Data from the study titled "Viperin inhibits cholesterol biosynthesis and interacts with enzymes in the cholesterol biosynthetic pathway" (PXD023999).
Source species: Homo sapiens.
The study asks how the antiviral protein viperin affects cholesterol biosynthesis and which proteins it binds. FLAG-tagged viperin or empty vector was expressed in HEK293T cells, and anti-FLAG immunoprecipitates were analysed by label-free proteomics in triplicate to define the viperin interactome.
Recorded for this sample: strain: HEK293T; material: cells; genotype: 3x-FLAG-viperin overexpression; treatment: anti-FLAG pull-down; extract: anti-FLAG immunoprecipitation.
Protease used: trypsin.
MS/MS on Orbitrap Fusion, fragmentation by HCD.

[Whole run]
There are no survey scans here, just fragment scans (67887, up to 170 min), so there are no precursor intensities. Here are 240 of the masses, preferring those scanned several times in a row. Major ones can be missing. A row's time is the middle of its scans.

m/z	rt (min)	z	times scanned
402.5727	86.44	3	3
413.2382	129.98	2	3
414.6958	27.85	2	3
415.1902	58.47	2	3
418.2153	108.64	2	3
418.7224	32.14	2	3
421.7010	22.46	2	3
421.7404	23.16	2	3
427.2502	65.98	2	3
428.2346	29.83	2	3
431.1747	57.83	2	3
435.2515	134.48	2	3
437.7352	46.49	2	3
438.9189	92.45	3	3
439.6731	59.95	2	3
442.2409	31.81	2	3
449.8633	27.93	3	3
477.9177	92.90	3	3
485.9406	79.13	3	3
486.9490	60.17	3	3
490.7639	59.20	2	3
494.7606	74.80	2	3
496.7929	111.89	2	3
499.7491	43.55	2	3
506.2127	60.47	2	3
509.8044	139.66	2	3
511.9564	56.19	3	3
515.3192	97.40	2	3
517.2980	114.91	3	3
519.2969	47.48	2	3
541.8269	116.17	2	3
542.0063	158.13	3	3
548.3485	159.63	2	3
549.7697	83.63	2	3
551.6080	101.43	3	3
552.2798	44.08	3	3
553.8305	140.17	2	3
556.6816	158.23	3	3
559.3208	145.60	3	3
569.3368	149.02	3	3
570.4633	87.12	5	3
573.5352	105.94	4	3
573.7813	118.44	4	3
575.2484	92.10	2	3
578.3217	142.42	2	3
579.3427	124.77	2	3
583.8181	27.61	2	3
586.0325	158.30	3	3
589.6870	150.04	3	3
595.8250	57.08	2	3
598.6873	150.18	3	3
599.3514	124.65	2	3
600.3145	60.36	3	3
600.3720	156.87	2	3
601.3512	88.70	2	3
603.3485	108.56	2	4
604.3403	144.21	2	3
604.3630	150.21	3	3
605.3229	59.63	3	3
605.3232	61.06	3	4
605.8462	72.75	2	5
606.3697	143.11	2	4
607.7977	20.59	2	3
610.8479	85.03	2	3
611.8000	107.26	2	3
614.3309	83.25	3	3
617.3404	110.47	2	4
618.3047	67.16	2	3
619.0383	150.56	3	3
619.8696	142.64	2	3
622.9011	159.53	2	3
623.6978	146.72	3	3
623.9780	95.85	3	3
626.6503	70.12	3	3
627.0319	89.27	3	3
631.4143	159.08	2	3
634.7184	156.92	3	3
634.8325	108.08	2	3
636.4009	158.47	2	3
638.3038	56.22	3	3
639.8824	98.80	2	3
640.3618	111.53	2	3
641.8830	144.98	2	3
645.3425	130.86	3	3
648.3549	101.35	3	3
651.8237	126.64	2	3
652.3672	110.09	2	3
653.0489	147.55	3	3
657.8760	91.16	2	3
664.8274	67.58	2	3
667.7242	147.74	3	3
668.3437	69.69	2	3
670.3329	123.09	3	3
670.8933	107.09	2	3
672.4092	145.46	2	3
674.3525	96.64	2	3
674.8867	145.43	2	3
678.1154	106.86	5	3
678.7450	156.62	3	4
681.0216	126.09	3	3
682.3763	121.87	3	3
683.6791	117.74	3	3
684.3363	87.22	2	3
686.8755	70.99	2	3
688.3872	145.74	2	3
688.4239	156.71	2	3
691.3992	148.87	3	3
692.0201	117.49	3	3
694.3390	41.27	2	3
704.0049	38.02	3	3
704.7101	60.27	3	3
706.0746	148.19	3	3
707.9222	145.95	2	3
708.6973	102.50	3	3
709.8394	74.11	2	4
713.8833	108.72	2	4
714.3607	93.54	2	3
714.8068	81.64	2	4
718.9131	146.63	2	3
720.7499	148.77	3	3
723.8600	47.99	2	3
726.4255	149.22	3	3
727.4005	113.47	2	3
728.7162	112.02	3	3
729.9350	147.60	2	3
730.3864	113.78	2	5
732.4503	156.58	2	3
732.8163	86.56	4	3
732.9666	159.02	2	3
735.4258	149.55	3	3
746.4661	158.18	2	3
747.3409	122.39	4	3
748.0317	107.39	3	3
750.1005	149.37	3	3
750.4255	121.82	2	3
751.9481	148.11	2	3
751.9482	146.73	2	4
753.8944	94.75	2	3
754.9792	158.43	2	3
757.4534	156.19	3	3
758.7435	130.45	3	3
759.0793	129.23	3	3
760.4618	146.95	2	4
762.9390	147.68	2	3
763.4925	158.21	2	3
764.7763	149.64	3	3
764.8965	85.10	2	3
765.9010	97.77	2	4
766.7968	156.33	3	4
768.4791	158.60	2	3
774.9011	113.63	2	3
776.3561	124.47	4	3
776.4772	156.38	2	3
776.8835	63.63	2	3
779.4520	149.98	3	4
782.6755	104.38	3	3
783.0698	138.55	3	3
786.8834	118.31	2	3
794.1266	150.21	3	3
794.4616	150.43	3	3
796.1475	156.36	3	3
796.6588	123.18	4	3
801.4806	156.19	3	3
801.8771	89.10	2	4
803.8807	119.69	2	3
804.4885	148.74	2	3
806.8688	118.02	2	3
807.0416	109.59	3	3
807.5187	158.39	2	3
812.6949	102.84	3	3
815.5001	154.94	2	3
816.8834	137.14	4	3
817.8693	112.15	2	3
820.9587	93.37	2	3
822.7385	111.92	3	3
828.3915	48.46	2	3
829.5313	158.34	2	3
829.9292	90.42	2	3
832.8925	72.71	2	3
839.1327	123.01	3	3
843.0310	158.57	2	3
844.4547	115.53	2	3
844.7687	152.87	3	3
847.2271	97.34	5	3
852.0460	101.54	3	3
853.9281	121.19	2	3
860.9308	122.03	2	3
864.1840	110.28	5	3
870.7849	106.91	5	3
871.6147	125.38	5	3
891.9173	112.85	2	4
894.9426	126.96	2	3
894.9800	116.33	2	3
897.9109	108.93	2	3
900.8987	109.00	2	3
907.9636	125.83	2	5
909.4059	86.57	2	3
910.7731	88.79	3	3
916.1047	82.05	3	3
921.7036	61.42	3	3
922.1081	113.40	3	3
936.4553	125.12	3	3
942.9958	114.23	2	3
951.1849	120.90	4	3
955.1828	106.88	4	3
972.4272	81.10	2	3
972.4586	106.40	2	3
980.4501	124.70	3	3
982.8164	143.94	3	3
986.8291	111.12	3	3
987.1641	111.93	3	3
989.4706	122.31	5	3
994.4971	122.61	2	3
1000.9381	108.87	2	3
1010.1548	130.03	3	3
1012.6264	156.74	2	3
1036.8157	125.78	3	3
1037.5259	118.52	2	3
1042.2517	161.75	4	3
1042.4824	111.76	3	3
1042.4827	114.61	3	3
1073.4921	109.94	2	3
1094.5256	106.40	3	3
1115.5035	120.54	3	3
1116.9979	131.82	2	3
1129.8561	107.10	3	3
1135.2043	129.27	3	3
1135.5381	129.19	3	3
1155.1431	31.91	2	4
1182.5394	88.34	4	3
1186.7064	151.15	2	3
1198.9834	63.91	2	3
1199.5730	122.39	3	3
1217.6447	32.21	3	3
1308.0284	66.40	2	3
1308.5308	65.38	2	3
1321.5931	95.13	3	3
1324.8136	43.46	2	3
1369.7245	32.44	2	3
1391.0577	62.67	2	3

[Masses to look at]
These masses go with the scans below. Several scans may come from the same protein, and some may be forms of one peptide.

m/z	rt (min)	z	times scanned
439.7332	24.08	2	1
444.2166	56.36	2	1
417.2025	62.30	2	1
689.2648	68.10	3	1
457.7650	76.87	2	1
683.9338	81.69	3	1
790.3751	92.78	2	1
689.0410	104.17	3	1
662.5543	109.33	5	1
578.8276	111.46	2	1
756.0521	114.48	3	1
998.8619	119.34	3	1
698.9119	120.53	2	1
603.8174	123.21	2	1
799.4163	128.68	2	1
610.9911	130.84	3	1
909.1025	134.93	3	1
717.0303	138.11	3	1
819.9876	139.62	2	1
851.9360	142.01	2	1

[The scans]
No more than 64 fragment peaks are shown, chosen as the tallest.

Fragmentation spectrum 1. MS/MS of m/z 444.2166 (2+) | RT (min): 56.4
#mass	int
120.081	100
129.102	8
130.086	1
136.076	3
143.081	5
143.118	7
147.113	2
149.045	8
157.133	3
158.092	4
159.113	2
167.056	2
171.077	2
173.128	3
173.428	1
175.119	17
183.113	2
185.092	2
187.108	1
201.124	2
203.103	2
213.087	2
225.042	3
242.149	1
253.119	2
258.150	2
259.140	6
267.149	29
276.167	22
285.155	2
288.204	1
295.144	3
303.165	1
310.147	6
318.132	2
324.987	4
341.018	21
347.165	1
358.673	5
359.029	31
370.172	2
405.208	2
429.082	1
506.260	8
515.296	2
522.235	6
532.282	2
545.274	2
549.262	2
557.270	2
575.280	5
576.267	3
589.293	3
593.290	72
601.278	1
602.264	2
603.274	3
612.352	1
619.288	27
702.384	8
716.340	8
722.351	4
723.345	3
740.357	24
Ranked matches:
- FFSTETR 0.99
From: Platelet-activating factor acetylhydrolase 2, cytoplasmic (PAFAH2, Q99487)
Peak annotations: 120.081 is immonium F; 158.092 is y1-NH3; 175.119 is y1; 259.140 is y2-NH3; 267.149 is a2; 276.167 is y2; 295.144 is b2; 318.132 is STE internal; 405.208 is y3; 506.260 is y4; 575.280 is y5-H2O; 576.267 is y5-NH3; 593.290 is y5; 722.351 is y6-H2O; 740.357 is y6

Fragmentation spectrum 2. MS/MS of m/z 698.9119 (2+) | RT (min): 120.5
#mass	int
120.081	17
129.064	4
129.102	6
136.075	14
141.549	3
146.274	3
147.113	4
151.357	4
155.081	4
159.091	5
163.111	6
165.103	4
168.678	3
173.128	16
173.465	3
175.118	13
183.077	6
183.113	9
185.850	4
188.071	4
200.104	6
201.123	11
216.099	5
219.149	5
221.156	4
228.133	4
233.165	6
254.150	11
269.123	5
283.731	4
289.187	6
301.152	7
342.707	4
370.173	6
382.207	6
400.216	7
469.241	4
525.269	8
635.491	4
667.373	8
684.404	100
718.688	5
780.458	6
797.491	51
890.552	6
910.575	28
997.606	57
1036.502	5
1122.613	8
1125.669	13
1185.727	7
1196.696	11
Ranked matches:
- VTAQSIIPGILER 0.99
From: Clustered mitochondria protein homolog (CLUH, O75153)
Peak annotations: 155.081 is PG internal; 173.128 is a2; 175.118 is y1; 183.113 is b2-H2O; 200.104 is AQ internal; 201.123 is b2; 216.099 is QS internal; 254.150 is b3-H2O; 301.152 is TAQ internal; 342.707 is y6++; 382.207 is b4-H2O; 400.216 is b4; 469.241 is b5-H2O; 667.373 is y6-NH3; 684.404 is y6; 780.458 is y7-NH3; 797.491 is y7; 910.575 is y8; 997.606 is y9; 1125.669 is y10; 1196.696 is y11

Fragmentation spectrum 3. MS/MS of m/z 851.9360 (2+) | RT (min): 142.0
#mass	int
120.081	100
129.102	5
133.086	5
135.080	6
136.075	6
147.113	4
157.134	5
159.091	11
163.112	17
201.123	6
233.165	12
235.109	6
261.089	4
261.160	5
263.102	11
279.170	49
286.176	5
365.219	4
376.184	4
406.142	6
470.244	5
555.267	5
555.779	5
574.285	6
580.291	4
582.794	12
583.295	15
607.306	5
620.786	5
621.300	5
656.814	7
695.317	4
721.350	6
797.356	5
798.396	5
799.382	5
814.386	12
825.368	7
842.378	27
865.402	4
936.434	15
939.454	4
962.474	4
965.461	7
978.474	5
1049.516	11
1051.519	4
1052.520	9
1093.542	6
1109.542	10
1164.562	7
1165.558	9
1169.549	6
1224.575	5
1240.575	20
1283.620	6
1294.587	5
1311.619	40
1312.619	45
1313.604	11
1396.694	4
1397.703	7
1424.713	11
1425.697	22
Ranked matches:
- FDLSQNHPLGMAIFL 0.99
From: Fatty acid synthase (FASN, P49327)
Peak annotations: 120.081 is immonium F; 201.123 is LS internal; 235.109 is a2; 261.160 is y2-H2O; 263.102 is b2; 279.170 is y2; 376.184 is b3; 470.244 is PLGMA internal; 555.267 is b10++; 620.786 is b11++; 814.386 is a7; 825.368 is b7-NH3; 842.378 is b7; 1052.520 is b9; 1109.542 is b10; 1240.575 is b11; 1283.620 is a12; 1294.587 is b12-NH3; 1311.619 is b12; 1312.619 is b12 isotope; 1396.694 is a13; 1397.703 is a13 isotope; 1424.713 is b13

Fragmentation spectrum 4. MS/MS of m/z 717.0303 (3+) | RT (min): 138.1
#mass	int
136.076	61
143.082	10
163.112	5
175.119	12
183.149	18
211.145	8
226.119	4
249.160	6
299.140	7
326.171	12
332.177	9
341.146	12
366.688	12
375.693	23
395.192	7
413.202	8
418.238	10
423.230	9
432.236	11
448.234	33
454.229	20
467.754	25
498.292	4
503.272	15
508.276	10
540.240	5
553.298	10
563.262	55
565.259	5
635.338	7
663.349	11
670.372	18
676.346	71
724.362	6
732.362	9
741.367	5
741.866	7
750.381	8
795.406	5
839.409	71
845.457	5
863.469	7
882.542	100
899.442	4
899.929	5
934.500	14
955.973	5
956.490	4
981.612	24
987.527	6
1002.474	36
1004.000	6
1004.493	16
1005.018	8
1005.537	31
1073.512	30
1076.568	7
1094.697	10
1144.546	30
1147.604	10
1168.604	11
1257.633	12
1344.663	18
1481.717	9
Ranked matches:
- AAPLDSIHSLAAYYIDC[+57.0215]IR 0.99
From: Fatty acid synthase (FASN, P49327)
Peak annotations: 136.076 is immonium Y; 143.082 is b2; 175.119 is y1; 183.149 is PL-CO internal; 211.145 is PL internal; 326.171 is PLD internal; 413.202 is PLDS internal; 448.234 is y3; 503.272 is b10++; 563.262 is y4; 663.349 is PLDSIH internal; 676.346 is y5; 732.362 is y12-H2O++; 741.367 is y12++; 741.866 is y12++ isotope; 839.409 is y6; 987.527 is b10-H2O; 1002.474 is y7; 1004.000 is y17++; 1005.537 is b10; 1073.512 is y8; 1076.568 is b11; 1144.546 is y9; 1147.604 is b12; 1257.633 is y10; 1344.663 is y11; 1481.717 is y12
Probably co-isolated: DPQLVPILIEAAR, 2+, precursor 717.92. Ions: 341.146 is b3; 454.229 is b4; 553.298 is b5; 882.542 is y8; 981.612 is y9; 1094.697 is y10

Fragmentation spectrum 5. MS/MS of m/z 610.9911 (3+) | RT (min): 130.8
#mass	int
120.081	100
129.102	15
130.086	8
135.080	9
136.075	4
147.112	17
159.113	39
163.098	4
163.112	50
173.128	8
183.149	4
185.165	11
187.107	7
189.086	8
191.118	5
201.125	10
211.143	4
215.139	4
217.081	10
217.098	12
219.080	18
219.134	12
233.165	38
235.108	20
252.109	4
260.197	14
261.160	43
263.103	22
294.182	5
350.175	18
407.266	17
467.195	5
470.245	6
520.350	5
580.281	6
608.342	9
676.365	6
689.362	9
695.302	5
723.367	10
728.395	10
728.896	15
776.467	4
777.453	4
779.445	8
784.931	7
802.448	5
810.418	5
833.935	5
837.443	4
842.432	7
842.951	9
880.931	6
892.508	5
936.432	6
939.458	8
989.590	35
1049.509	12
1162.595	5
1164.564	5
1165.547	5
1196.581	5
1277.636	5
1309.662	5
Ranked matches:
- FDLSQNHPLGMAIFLK 0.99
From: Fatty acid synthase (FASN, P49327)
Peak annotations: 120.081 is immonium F; 129.102 is y1-H2O; 130.086 is y1-NH3; 147.112 is y1; 235.108 is a2; 260.197 is y2; 263.103 is b2; 407.266 is y3; 470.245 is PLGMA internal; 520.350 is y4; 676.365 is y12-NH3++; 728.395 is y13++; 728.896 is y13++ isotope; 779.445 is y7; 784.931 is y14++; 833.935 is b15-H2O++; 989.590 is y9

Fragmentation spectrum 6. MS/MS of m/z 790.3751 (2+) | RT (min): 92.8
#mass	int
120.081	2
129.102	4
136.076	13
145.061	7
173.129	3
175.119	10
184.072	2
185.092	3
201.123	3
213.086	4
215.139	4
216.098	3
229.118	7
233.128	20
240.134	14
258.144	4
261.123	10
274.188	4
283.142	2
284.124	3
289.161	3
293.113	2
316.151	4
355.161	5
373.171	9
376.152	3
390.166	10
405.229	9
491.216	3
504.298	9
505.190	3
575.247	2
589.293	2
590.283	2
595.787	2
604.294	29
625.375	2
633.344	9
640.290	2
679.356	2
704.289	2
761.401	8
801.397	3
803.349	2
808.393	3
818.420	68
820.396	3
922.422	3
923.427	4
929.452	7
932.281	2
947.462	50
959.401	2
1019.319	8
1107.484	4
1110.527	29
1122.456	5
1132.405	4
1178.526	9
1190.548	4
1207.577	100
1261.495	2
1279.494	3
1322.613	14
Ranked matches:
- GSLDPYEGQEVMVR 0.99
From: Platelet-activating factor acetylhydrolase 2, cytoplasmic (PAFAH2, Q99487)
Peak annotations: 136.076 is immonium Y; 145.061 is b2; 173.129 is SL-CO internal; 175.119 is y1; 185.092 is DP-CO internal; 201.123 is SL internal; 213.086 is DP internal; 229.118 is LD internal; 233.128 is PY-CO internal; 240.134 is b3-H2O; 258.144 is b3; 261.123 is PY internal; 274.188 is y2; 293.113 is YE internal; 316.151 is SLD internal; 355.161 is b4-H2O; 373.171 is b4; 376.152 is DPY internal; 390.166 is PYE internal; 405.229 is y3; 504.298 is y4; 575.247 is PYEGQ internal; 595.787 is y10-NH3++; 604.294 is y10++; 633.344 is y5; 704.289 is PYEGQE internal; 761.401 is y6; 801.397 is y7-NH3; 818.420 is y7; 929.452 is y8-H2O; 947.462 is y8; 1110.527 is y9; 1190.548 is y10-NH3; 1207.577 is y10; 1322.613 is y11

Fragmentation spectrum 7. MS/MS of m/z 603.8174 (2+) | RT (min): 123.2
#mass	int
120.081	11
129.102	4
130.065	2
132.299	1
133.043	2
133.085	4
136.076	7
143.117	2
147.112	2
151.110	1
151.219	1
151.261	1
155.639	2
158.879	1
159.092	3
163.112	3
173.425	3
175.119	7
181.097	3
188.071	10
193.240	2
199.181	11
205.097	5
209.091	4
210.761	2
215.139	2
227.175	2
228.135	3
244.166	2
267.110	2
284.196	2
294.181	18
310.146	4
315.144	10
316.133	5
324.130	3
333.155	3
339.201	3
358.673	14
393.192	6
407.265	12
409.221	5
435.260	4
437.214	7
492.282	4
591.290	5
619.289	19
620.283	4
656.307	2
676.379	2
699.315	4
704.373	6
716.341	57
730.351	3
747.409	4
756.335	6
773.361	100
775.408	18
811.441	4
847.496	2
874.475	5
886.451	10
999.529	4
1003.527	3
Ranked matches:
- HEGLPGLAVQW 0.90
From: Fatty acid synthase (FASN, P49327)
Peak annotations: 159.092 is immonium W; 205.097 is y1; 267.110 is b2; 315.144 is y2-H2O; 316.133 is y2-NH3; 324.130 is b3; 333.155 is y2; 409.221 is a4; 437.214 is b4; 591.290 is b6; 676.379 is a7; 704.373 is b7; 747.409 is a8; 775.408 is b8; 874.475 is b9

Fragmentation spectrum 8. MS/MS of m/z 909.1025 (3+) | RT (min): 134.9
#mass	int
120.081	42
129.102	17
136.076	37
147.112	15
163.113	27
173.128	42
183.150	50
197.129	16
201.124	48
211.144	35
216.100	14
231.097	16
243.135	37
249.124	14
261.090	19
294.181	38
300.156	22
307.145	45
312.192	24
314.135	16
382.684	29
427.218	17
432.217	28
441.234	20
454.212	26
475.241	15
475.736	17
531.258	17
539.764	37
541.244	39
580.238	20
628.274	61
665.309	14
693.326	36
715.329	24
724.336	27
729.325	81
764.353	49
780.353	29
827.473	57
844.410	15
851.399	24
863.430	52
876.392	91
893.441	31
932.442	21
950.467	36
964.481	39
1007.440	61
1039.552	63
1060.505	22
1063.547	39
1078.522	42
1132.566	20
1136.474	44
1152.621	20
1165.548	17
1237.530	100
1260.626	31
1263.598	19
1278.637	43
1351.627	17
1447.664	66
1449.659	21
Ranked matches:
- ISPEDTHLAVSQPLTEMFTSSFC[+57.0215]K 0.99
From: Small glutamine-rich tetratricopeptide repeat-containing protein beta (SGTB, Q96EQ0)
Peak annotations: 120.081 is immonium F; 129.102 is y1-H2O; 147.112 is y1; 173.128 is a2; 183.150 is PL-CO internal; 201.124 is b2; 211.144 is PL internal; 216.100 is SQ internal; 231.097 is TE internal; 249.124 is FT internal; 261.090 is EM internal; 294.181 is PLT-H2O internal; 307.145 is y2; 312.192 is PLT internal; 314.135 is SPE internal; 427.218 is b4; 441.234 is PLTE internal; 454.212 is y3; 541.244 is y4; 580.238 is PEDTH internal; 628.274 is y5; 693.326 is PEDTHL internal; 715.329 is y12-H2O++; 724.336 is y12++; 729.325 is y6; 780.353 is b7; 876.392 is y7; 893.441 is b8; 964.481 is b9; 1007.440 is y8; 1063.547 is b10; 1132.566 is b11-H2O; 1136.474 is y9; 1237.530 is y10; 1260.626 is b12-H2O; 1278.637 is b12; 1447.664 is y12

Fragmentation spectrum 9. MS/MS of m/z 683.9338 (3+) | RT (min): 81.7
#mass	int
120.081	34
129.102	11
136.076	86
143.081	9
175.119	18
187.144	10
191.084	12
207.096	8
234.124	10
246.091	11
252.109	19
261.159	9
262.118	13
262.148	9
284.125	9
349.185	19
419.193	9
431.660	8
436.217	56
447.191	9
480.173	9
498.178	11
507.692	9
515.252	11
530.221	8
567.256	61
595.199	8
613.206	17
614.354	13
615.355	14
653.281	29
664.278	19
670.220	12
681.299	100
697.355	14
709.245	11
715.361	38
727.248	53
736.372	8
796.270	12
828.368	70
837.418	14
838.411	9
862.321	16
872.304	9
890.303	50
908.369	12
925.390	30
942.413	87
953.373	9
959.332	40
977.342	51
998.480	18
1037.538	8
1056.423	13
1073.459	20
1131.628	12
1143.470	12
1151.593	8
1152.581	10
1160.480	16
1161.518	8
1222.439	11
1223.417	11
Ranked matches:
- GGHMDDGGYSMNFNMSSSR 0.99
From: RNA-binding motif protein, X chromosome (RBMX, P38159) (or a close relative)
Peak annotations: 120.081 is immonium F; 136.076 is immonium Y; 175.119 is y1; 234.124 is NF-CO internal; 246.091 is MN internal; 252.109 is b3; 262.118 is NF internal; 262.148 is y2; 349.185 is y3; 419.193 is y4-NH3; 436.217 is y4; 480.173 is b5-H2O; 498.178 is b5; 567.256 is y5; 595.199 is b6-H2O; 613.206 is b6; 653.281 is y11-H2O++; 664.278 is y6-NH3; 670.220 is b7; 681.299 is y6; 709.245 is b8-H2O; 727.248 is b8; 828.368 is y7; 862.321 is a9; 872.304 is b9-H2O; 890.303 is b9; 925.390 is y8-NH3; 942.413 is y8; 959.332 is b10-H2O; 977.342 is b10; 1056.423 is y9-NH3; 1073.459 is y9; 1143.470 is y10-NH3; 1160.480 is y10; 1222.439 is b12

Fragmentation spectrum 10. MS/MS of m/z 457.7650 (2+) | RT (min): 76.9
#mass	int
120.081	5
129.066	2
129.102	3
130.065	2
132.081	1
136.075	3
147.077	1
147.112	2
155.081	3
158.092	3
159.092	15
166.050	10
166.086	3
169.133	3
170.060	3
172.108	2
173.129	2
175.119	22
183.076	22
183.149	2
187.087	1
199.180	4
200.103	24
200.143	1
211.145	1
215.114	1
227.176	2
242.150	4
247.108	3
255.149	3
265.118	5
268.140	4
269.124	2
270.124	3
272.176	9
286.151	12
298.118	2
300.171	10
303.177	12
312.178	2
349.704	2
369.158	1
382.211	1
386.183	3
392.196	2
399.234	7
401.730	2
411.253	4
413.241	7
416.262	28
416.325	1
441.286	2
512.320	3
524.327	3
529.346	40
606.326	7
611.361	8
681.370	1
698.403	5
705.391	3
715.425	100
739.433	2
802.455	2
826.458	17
Ranked matches:
- AQWLIQR 0.99
From: Fatty acid synthase (FASN, P49327)
Peak annotations: 158.092 is y1-NH3; 159.092 is immonium W; 172.108 is a2; 175.119 is y1; 183.076 is b2-NH3; 199.180 is LI-CO internal; 200.103 is b2; 227.176 is LI internal; 242.150 is IQ internal; 272.176 is WL-CO internal; 286.151 is y2-NH3; 300.171 is WL internal; 303.177 is y2; 349.704 is y5-NH3++; 369.158 is b3-NH3; 386.183 is b3; 399.234 is y3-NH3; 416.262 is y3; 512.320 is y4-NH3; 529.346 is y4; 698.403 is y5-NH3; 715.425 is y5; 826.458 is y6-NH3

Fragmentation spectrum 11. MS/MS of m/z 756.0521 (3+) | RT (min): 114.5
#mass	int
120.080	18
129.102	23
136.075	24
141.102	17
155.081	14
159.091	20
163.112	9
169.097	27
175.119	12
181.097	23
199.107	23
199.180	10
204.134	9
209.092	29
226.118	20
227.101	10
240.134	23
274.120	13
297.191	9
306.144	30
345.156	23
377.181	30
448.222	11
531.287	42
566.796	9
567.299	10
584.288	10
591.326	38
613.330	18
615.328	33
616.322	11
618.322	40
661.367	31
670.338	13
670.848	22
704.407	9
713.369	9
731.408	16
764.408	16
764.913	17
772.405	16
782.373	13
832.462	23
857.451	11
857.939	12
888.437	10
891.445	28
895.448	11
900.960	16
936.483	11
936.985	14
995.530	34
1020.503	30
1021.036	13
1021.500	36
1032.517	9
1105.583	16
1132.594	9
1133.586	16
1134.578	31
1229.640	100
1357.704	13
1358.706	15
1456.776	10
Ranked matches:
- EPPAASWAVQPHYQLPTAFR 0.99
From: Xaa-Arg dipeptidase (PM20D2, Q8IYS1)
Peak annotations: 120.080 is immonium F; 136.075 is immonium Y; 141.102 is PA-CO internal; 159.091 is immonium W; 169.097 is PA internal; 175.119 is y1; 199.107 is a2; 209.092 is b2-H2O; 226.118 is QP internal; 227.101 is b2; 240.134 is PAA internal; 274.120 is SW internal; 306.144 is b3-H2O; 345.156 is ASW internal; 377.181 is b4-H2O; 448.222 is b5-H2O; 566.796 is y9++; 567.299 is y9++ isotope; 584.288 is PAASWA internal; 591.326 is y5; 615.328 is y10++; 670.338 is y11-H2O++; 670.848 is y11-NH3++; 704.407 is y6; 764.408 is y13++; 764.913 is y13++ isotope; 832.462 is y7; 857.451 is y14++; 891.445 is b9-H2O; 900.960 is y15++; 936.483 is y16++; 936.985 is y16++ isotope; 995.530 is y8; 1132.594 is y9; 1134.578 is b11; 1229.640 is y10; 1357.704 is y11; 1358.706 is y11 isotope; 1456.776 is y12
Probably co-isolated: IIGVHQEDELLEC[+57.0215]LSPATSR, 3+, precursor 756.38. Ions: 531.287 is y5; 618.322 is y6; 731.408 is y7; 1021.500 is b9

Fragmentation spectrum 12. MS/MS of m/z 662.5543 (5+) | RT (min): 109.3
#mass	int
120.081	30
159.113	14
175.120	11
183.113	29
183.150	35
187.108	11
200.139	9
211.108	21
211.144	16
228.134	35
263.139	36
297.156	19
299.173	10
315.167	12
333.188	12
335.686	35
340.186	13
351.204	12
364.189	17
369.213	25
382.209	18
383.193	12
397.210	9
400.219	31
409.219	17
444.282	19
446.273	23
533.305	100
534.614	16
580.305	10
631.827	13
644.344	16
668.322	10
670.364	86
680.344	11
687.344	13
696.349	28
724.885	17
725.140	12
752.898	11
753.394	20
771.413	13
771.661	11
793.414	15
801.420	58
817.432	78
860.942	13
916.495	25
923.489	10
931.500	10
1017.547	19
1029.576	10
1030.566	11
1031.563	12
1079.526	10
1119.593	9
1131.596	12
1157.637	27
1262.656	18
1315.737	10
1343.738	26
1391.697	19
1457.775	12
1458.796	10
Ranked matches:
- LNSVQSSERPLFLVHPIEGSTTVFHSLASR 0.99
From: Fatty acid synthase (FASN, P49327)
Peak annotations: 120.081 is immonium F; 159.113 is SV-CO internal; 175.120 is y1; 183.150 is PL-CO internal; 187.108 is SV internal; 200.139 is a2; 211.108 is b2-NH3; 211.144 is PL internal; 228.134 is b2; 297.156 is b3-H2O; 315.167 is b3; 333.188 is y3; 335.686 is y6++; 340.186 is PIE internal; 397.210 is b4-NH3; 400.219 is y7-H2O++; 409.219 is y7++; 446.273 is y4; 533.305 is y5; 534.614 is y15+++; 580.305 is y16+++; 631.827 is y12++; 670.364 is y6; 687.344 is y13-H2O++; 696.349 is y13++; 752.898 is y14++; 753.394 is y14++ isotope; 801.420 is y15++; 817.432 is y7; 860.942 is y16-H2O++; 916.495 is y8; 1017.547 is y9; 1262.656 is y12; 1391.697 is y13

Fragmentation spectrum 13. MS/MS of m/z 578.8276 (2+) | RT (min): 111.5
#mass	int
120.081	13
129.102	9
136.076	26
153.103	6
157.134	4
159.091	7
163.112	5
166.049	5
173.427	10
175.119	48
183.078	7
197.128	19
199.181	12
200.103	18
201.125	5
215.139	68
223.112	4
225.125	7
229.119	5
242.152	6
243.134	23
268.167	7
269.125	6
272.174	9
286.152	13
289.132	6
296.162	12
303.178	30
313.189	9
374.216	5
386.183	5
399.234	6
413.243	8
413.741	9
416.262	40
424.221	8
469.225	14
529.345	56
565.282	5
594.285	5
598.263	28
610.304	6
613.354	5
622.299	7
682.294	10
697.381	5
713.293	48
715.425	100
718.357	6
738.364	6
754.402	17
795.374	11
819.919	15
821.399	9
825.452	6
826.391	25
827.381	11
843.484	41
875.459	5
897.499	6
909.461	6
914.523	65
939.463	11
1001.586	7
Against scan 10, the neutral mass is about 242.13 Da heavier. Recurring here: scan 10's y1, y2, y3, y4 and y5.
Ranked matches:
- ELAQWLIQR 0.99
From: Fatty acid synthase (FASN, P49327)
Peak annotations: 159.091 is immonium W; 175.119 is y1; 200.103 is AQ internal; 215.139 is a2; 225.125 is b2-H2O; 242.152 is IQ internal; 243.134 is b2; 286.152 is y2-NH3; 296.162 is b3-H2O; 303.178 is y2; 313.189 is LAQ internal; 386.183 is AQW internal; 399.234 is y3-NH3; 416.262 is y3; 424.221 is b4-H2O; 529.345 is y4; 610.304 is b5-H2O; 715.425 is y5; 843.484 is y6; 897.499 is y7-NH3; 914.523 is y7

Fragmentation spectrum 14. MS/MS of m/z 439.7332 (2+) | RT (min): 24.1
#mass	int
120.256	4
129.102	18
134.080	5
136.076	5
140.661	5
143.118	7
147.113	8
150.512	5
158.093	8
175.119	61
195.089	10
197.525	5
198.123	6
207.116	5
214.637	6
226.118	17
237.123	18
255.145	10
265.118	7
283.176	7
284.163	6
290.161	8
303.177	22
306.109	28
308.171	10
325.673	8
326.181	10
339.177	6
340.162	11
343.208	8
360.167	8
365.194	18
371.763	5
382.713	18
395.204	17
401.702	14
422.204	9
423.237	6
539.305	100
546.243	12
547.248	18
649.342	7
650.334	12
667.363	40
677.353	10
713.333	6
Ranked matches:
- NPQVHQR 0.95
From: Platelet-activating factor acetylhydrolase 2, cytoplasmic (PAFAH2, Q99487)
Peak annotations: 158.093 is y1-NH3; 175.119 is y1; 198.123 is PQ-CO internal; 226.118 is PQ internal; 303.177 is y2; 325.673 is y5-NH3++; 340.162 is b3; 365.194 is QVH internal; 382.713 is y6++; 422.204 is b4-NH3; 539.305 is y4; 650.334 is y5-NH3; 667.363 is y5

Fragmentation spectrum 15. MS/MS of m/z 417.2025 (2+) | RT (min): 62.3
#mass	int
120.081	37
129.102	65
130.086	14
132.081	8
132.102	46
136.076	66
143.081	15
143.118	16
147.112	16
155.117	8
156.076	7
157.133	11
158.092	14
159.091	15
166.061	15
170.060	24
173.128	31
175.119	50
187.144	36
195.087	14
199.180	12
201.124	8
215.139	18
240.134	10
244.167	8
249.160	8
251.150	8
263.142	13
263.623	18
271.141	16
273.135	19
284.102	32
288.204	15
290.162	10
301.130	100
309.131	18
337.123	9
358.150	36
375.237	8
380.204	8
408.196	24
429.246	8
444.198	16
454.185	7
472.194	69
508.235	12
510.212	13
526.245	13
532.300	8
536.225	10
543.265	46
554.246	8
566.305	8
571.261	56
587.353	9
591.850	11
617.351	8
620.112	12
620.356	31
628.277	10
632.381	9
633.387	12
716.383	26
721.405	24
Ranked matches:
- YHGNVML 0.90
From: Fatty acid synthase (FASN, P49327)
Peak annotations: 132.102 is y1; 136.076 is immonium Y; 263.142 is y2; 271.141 is GNV internal; 273.135 is a2; 301.130 is b2; 309.131 is HGN internal; 358.150 is b3; 408.196 is parent-H2O++; 444.198 is a4; 454.185 is b4-H2O; 472.194 is b4; 543.265 is a5; 571.261 is b5

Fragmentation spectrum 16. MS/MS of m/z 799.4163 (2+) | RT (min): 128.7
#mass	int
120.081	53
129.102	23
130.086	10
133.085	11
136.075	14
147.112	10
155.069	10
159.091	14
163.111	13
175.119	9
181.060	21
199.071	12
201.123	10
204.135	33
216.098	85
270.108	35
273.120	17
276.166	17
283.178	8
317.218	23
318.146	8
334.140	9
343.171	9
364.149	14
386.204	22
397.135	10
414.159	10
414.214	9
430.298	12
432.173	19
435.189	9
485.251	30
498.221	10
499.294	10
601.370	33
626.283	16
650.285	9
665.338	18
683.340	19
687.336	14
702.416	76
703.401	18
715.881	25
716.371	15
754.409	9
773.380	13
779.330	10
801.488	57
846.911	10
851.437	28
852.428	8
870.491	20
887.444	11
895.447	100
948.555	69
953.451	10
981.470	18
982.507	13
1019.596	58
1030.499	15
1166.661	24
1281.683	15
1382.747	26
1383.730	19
Ranked matches:
- SQTDFAFVTGNLIGK 0.99
From: Platelet-activating factor acetylhydrolase 2, cytoplasmic (PAFAH2, Q99487)
Peak annotations: 120.081 is immonium F; 129.102 is y1-H2O; 130.086 is y1-NH3; 147.112 is y1; 199.071 is b2-NH3; 201.123 is VT internal; 204.135 is y2; 216.098 is b2; 273.120 is TGN internal; 317.218 is y3; 334.140 is DFA internal; 364.149 is TDF internal; 386.204 is TGNL internal; 414.159 is b4-H2O; 430.298 is y4; 432.173 is b4; 435.189 is TDFA internal; 601.370 is y6; 650.285 is b6; 702.416 is y7; 779.330 is b7-H2O; 801.488 is y8; 948.555 is y9; 1019.596 is y10; 1166.661 is y11; 1281.683 is y12; 1382.747 is y13

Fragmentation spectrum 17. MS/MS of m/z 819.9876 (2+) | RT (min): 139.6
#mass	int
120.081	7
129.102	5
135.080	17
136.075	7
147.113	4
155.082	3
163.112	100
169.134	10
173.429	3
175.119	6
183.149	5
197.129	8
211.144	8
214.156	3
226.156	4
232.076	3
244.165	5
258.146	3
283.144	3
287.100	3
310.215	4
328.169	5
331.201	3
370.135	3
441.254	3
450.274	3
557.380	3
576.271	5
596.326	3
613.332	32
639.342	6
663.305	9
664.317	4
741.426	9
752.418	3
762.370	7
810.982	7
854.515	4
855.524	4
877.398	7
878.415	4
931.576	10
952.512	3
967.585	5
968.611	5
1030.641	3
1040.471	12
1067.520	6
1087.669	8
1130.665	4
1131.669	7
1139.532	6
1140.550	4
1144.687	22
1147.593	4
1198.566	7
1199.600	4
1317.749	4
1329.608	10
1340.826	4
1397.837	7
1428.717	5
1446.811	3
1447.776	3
Ranked matches:
- QLGPVGGVFNLAVVLR 0.99
From: Fatty acid synthase (FASN, P49327)
Peak annotations: 120.081 is immonium F; 175.119 is y1; 214.156 is a2; 557.380 is y5; 810.982 is parent-H2O++; 931.576 is y8; 1030.641 is y9; 1087.669 is y10; 1144.687 is y11; 1340.826 is y13; 1397.837 is y14

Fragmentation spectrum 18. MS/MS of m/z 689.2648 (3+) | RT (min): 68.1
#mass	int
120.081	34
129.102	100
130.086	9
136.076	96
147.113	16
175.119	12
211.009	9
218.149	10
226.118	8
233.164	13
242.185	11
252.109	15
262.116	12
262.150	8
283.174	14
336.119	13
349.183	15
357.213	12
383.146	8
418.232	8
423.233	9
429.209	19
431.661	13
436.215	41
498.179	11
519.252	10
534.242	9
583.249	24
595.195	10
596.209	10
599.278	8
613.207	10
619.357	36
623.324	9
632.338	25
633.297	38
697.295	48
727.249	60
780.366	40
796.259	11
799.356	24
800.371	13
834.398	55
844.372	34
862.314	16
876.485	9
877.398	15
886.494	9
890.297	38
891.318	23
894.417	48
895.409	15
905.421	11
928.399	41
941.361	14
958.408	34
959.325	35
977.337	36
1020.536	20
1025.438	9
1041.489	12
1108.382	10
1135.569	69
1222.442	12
Against scan 9, this peptide measures about 15.99 Da heavier. Shared peaks include scan 9's b8, b9, b10, b12, y1, y2, y3 and y4. Moved by the same mass: that scan's y5 to 583.249, y6 to 697.295, y7 to 844.372, y8 to 958.408.
Ranked matches:
- GGHMDDGGYSMNFNM[+15.9949]SSSR 0.99
From: RNA-binding motif protein, X chromosome (RBMX, P38159) (or a close relative)
Peak annotations: 120.081 is immonium F; 136.076 is immonium Y; 175.119 is y1; 252.109 is b3; 262.150 is y2; 349.183 is y3; 383.146 is b4; 436.215 is y4; 498.179 is b5; 519.252 is y5-CH4SO; 583.249 is y5; 595.195 is b6-H2O; 613.207 is b6; 633.297 is y6-CH4SO; 697.295 is y6; 727.249 is b8; 780.366 is y7-CH4SO; 844.372 is y7; 862.314 is a9; 890.297 is b9; 958.408 is y8; 959.325 is b10-H2O; 977.337 is b10; 1108.382 is b11; 1222.442 is b12

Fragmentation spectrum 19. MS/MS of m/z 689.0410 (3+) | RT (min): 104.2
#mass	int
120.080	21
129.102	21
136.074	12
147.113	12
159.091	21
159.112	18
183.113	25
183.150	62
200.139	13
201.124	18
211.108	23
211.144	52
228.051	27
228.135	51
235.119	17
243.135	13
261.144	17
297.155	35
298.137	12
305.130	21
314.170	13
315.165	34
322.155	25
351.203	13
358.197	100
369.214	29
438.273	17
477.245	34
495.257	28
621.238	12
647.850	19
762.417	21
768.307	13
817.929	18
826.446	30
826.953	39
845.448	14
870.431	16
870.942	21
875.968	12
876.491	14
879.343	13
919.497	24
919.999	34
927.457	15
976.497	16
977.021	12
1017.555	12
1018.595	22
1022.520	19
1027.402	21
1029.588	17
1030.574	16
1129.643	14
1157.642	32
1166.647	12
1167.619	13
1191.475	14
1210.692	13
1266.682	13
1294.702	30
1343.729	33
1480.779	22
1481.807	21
Ranked matches:
- LNSVQSSERPLFLVHPIE 0.90
From: Fatty acid synthase (FASN, P49327)
Peak annotations: 120.080 is immonium F; 200.139 is a2; 211.108 is b2-NH3; 228.135 is b2; 243.135 is y2-H2O; 261.144 is y2; 297.155 is b3-H2O; 298.137 is b3-NH3; 315.165 is b3; 358.197 is y3; 477.245 is y4-H2O; 495.257 is y4; 762.417 is y13++; 817.929 is y14-NH3++; 826.446 is y14++; 826.953 is y14++ isotope; 845.448 is b15-H2O++; 875.968 is y15++; 919.497 is y16++; 919.999 is y16++ isotope

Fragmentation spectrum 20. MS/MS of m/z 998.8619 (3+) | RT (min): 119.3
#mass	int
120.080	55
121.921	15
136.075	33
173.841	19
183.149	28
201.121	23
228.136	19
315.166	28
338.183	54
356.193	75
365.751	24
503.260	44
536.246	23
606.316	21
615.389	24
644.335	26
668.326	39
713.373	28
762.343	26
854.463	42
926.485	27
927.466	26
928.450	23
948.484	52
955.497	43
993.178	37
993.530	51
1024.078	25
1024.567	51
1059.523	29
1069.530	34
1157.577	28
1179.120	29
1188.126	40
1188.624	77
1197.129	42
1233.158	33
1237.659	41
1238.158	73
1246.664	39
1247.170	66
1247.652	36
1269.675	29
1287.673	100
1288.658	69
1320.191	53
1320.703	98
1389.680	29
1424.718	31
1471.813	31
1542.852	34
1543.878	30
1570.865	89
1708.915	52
Compared with scan 12, the neutral mass is about 314.17 Da lighter. Recurring here: that scan's b2 and b3. Moved by the same mass, divided by the ion's charge: that scan's y6 to 356.193 (y3 here), y7 to 503.260 (y4 here), y12 to 948.484 (y9 here), y15++ to 644.335 (y12++ here).
Ranked matches:
- LNSVQSSERPLFLVHPIEGSTTVFHSL 0.90
From: Fatty acid synthase (FASN, P49327)
Peak annotations: 120.080 is immonium F; 201.121 is y2-H2O; 228.136 is b2; 315.166 is b3; 338.183 is y3-H2O; 356.193 is y3; 503.260 is y4; 606.316 is b11++; 644.335 is y12++; 854.463 is b15++; 948.484 is y9; 993.178 is parent-NH3+++; 1059.523 is y10-H2O; 1188.126 is b22-H2O++; 1188.624 is b22-NH3++; 1197.129 is b22++; 1237.659 is b23-H2O++; 1238.158 is b23-NH3++; 1246.664 is b23++; 1247.170 is b23++ isotope; 1287.673 is y12; 1320.191 is b24++; 1320.703 is b24++ isotope; 1424.718 is y13; 1471.813 is b13; 1570.865 is b14

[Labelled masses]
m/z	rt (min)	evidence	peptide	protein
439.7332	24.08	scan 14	NPQVHQR	PAFAH2
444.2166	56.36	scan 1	FFSTETR	PAFAH2
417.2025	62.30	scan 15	YHGNVML	FASN
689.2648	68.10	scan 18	GGHMDDGGYSMNFNM[+15.9949]SSSR	RBMX (or a close relative)
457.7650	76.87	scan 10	AQWLIQR	FASN
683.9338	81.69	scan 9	GGHMDDGGYSMNFNMSSSR	RBMX (or a close relative)
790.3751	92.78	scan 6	GSLDPYEGQEVMVR	PAFAH2
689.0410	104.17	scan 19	LNSVQSSERPLFLVHPIE	FASN
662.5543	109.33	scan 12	LNSVQSSERPLFLVHPIEGSTTVFHSLASR	FASN
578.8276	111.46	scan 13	ELAQWLIQR	FASN
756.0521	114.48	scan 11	EPPAASWAVQPHYQLPTAFR	PM20D2
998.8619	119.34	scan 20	LNSVQSSERPLFLVHPIEGSTTVFHSL	FASN
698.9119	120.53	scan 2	VTAQSIIPGILER	CLUH
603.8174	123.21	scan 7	HEGLPGLAVQW	FASN
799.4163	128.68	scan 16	SQTDFAFVTGNLIGK	PAFAH2
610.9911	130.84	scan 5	FDLSQNHPLGMAIFLK	FASN
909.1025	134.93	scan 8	ISPEDTHLAVSQPLTEMFTSSFC[+57.0215]K	SGTB
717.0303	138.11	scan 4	AAPLDSIHSLAAYYIDC[+57.0215]IR	FASN
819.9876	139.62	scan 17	QLGPVGGVFNLAVVLR	FASN
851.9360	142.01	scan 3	FDLSQNHPLGMAIFL	FASN

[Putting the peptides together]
- Scans 1, 6, 14 and 16: 4 peptides of Platelet-activating factor acetylhydrolase 2, cytoplasmic (PAFAH2, Q99487). These scans cover residues 182-188 and 316-351 of its 392 residues.
- Scans 3, 4, 5, 7, 10, 12, 13, 15, 17, 19 and 20: 11 peptides of Fatty acid synthase (FASN, P49327). These scans cover residues 1772-1787, 1899-1907, 1961-1976, 2050-2060, 2234-2263, 2276-2294 and 2439-2445 of its 2511 residues.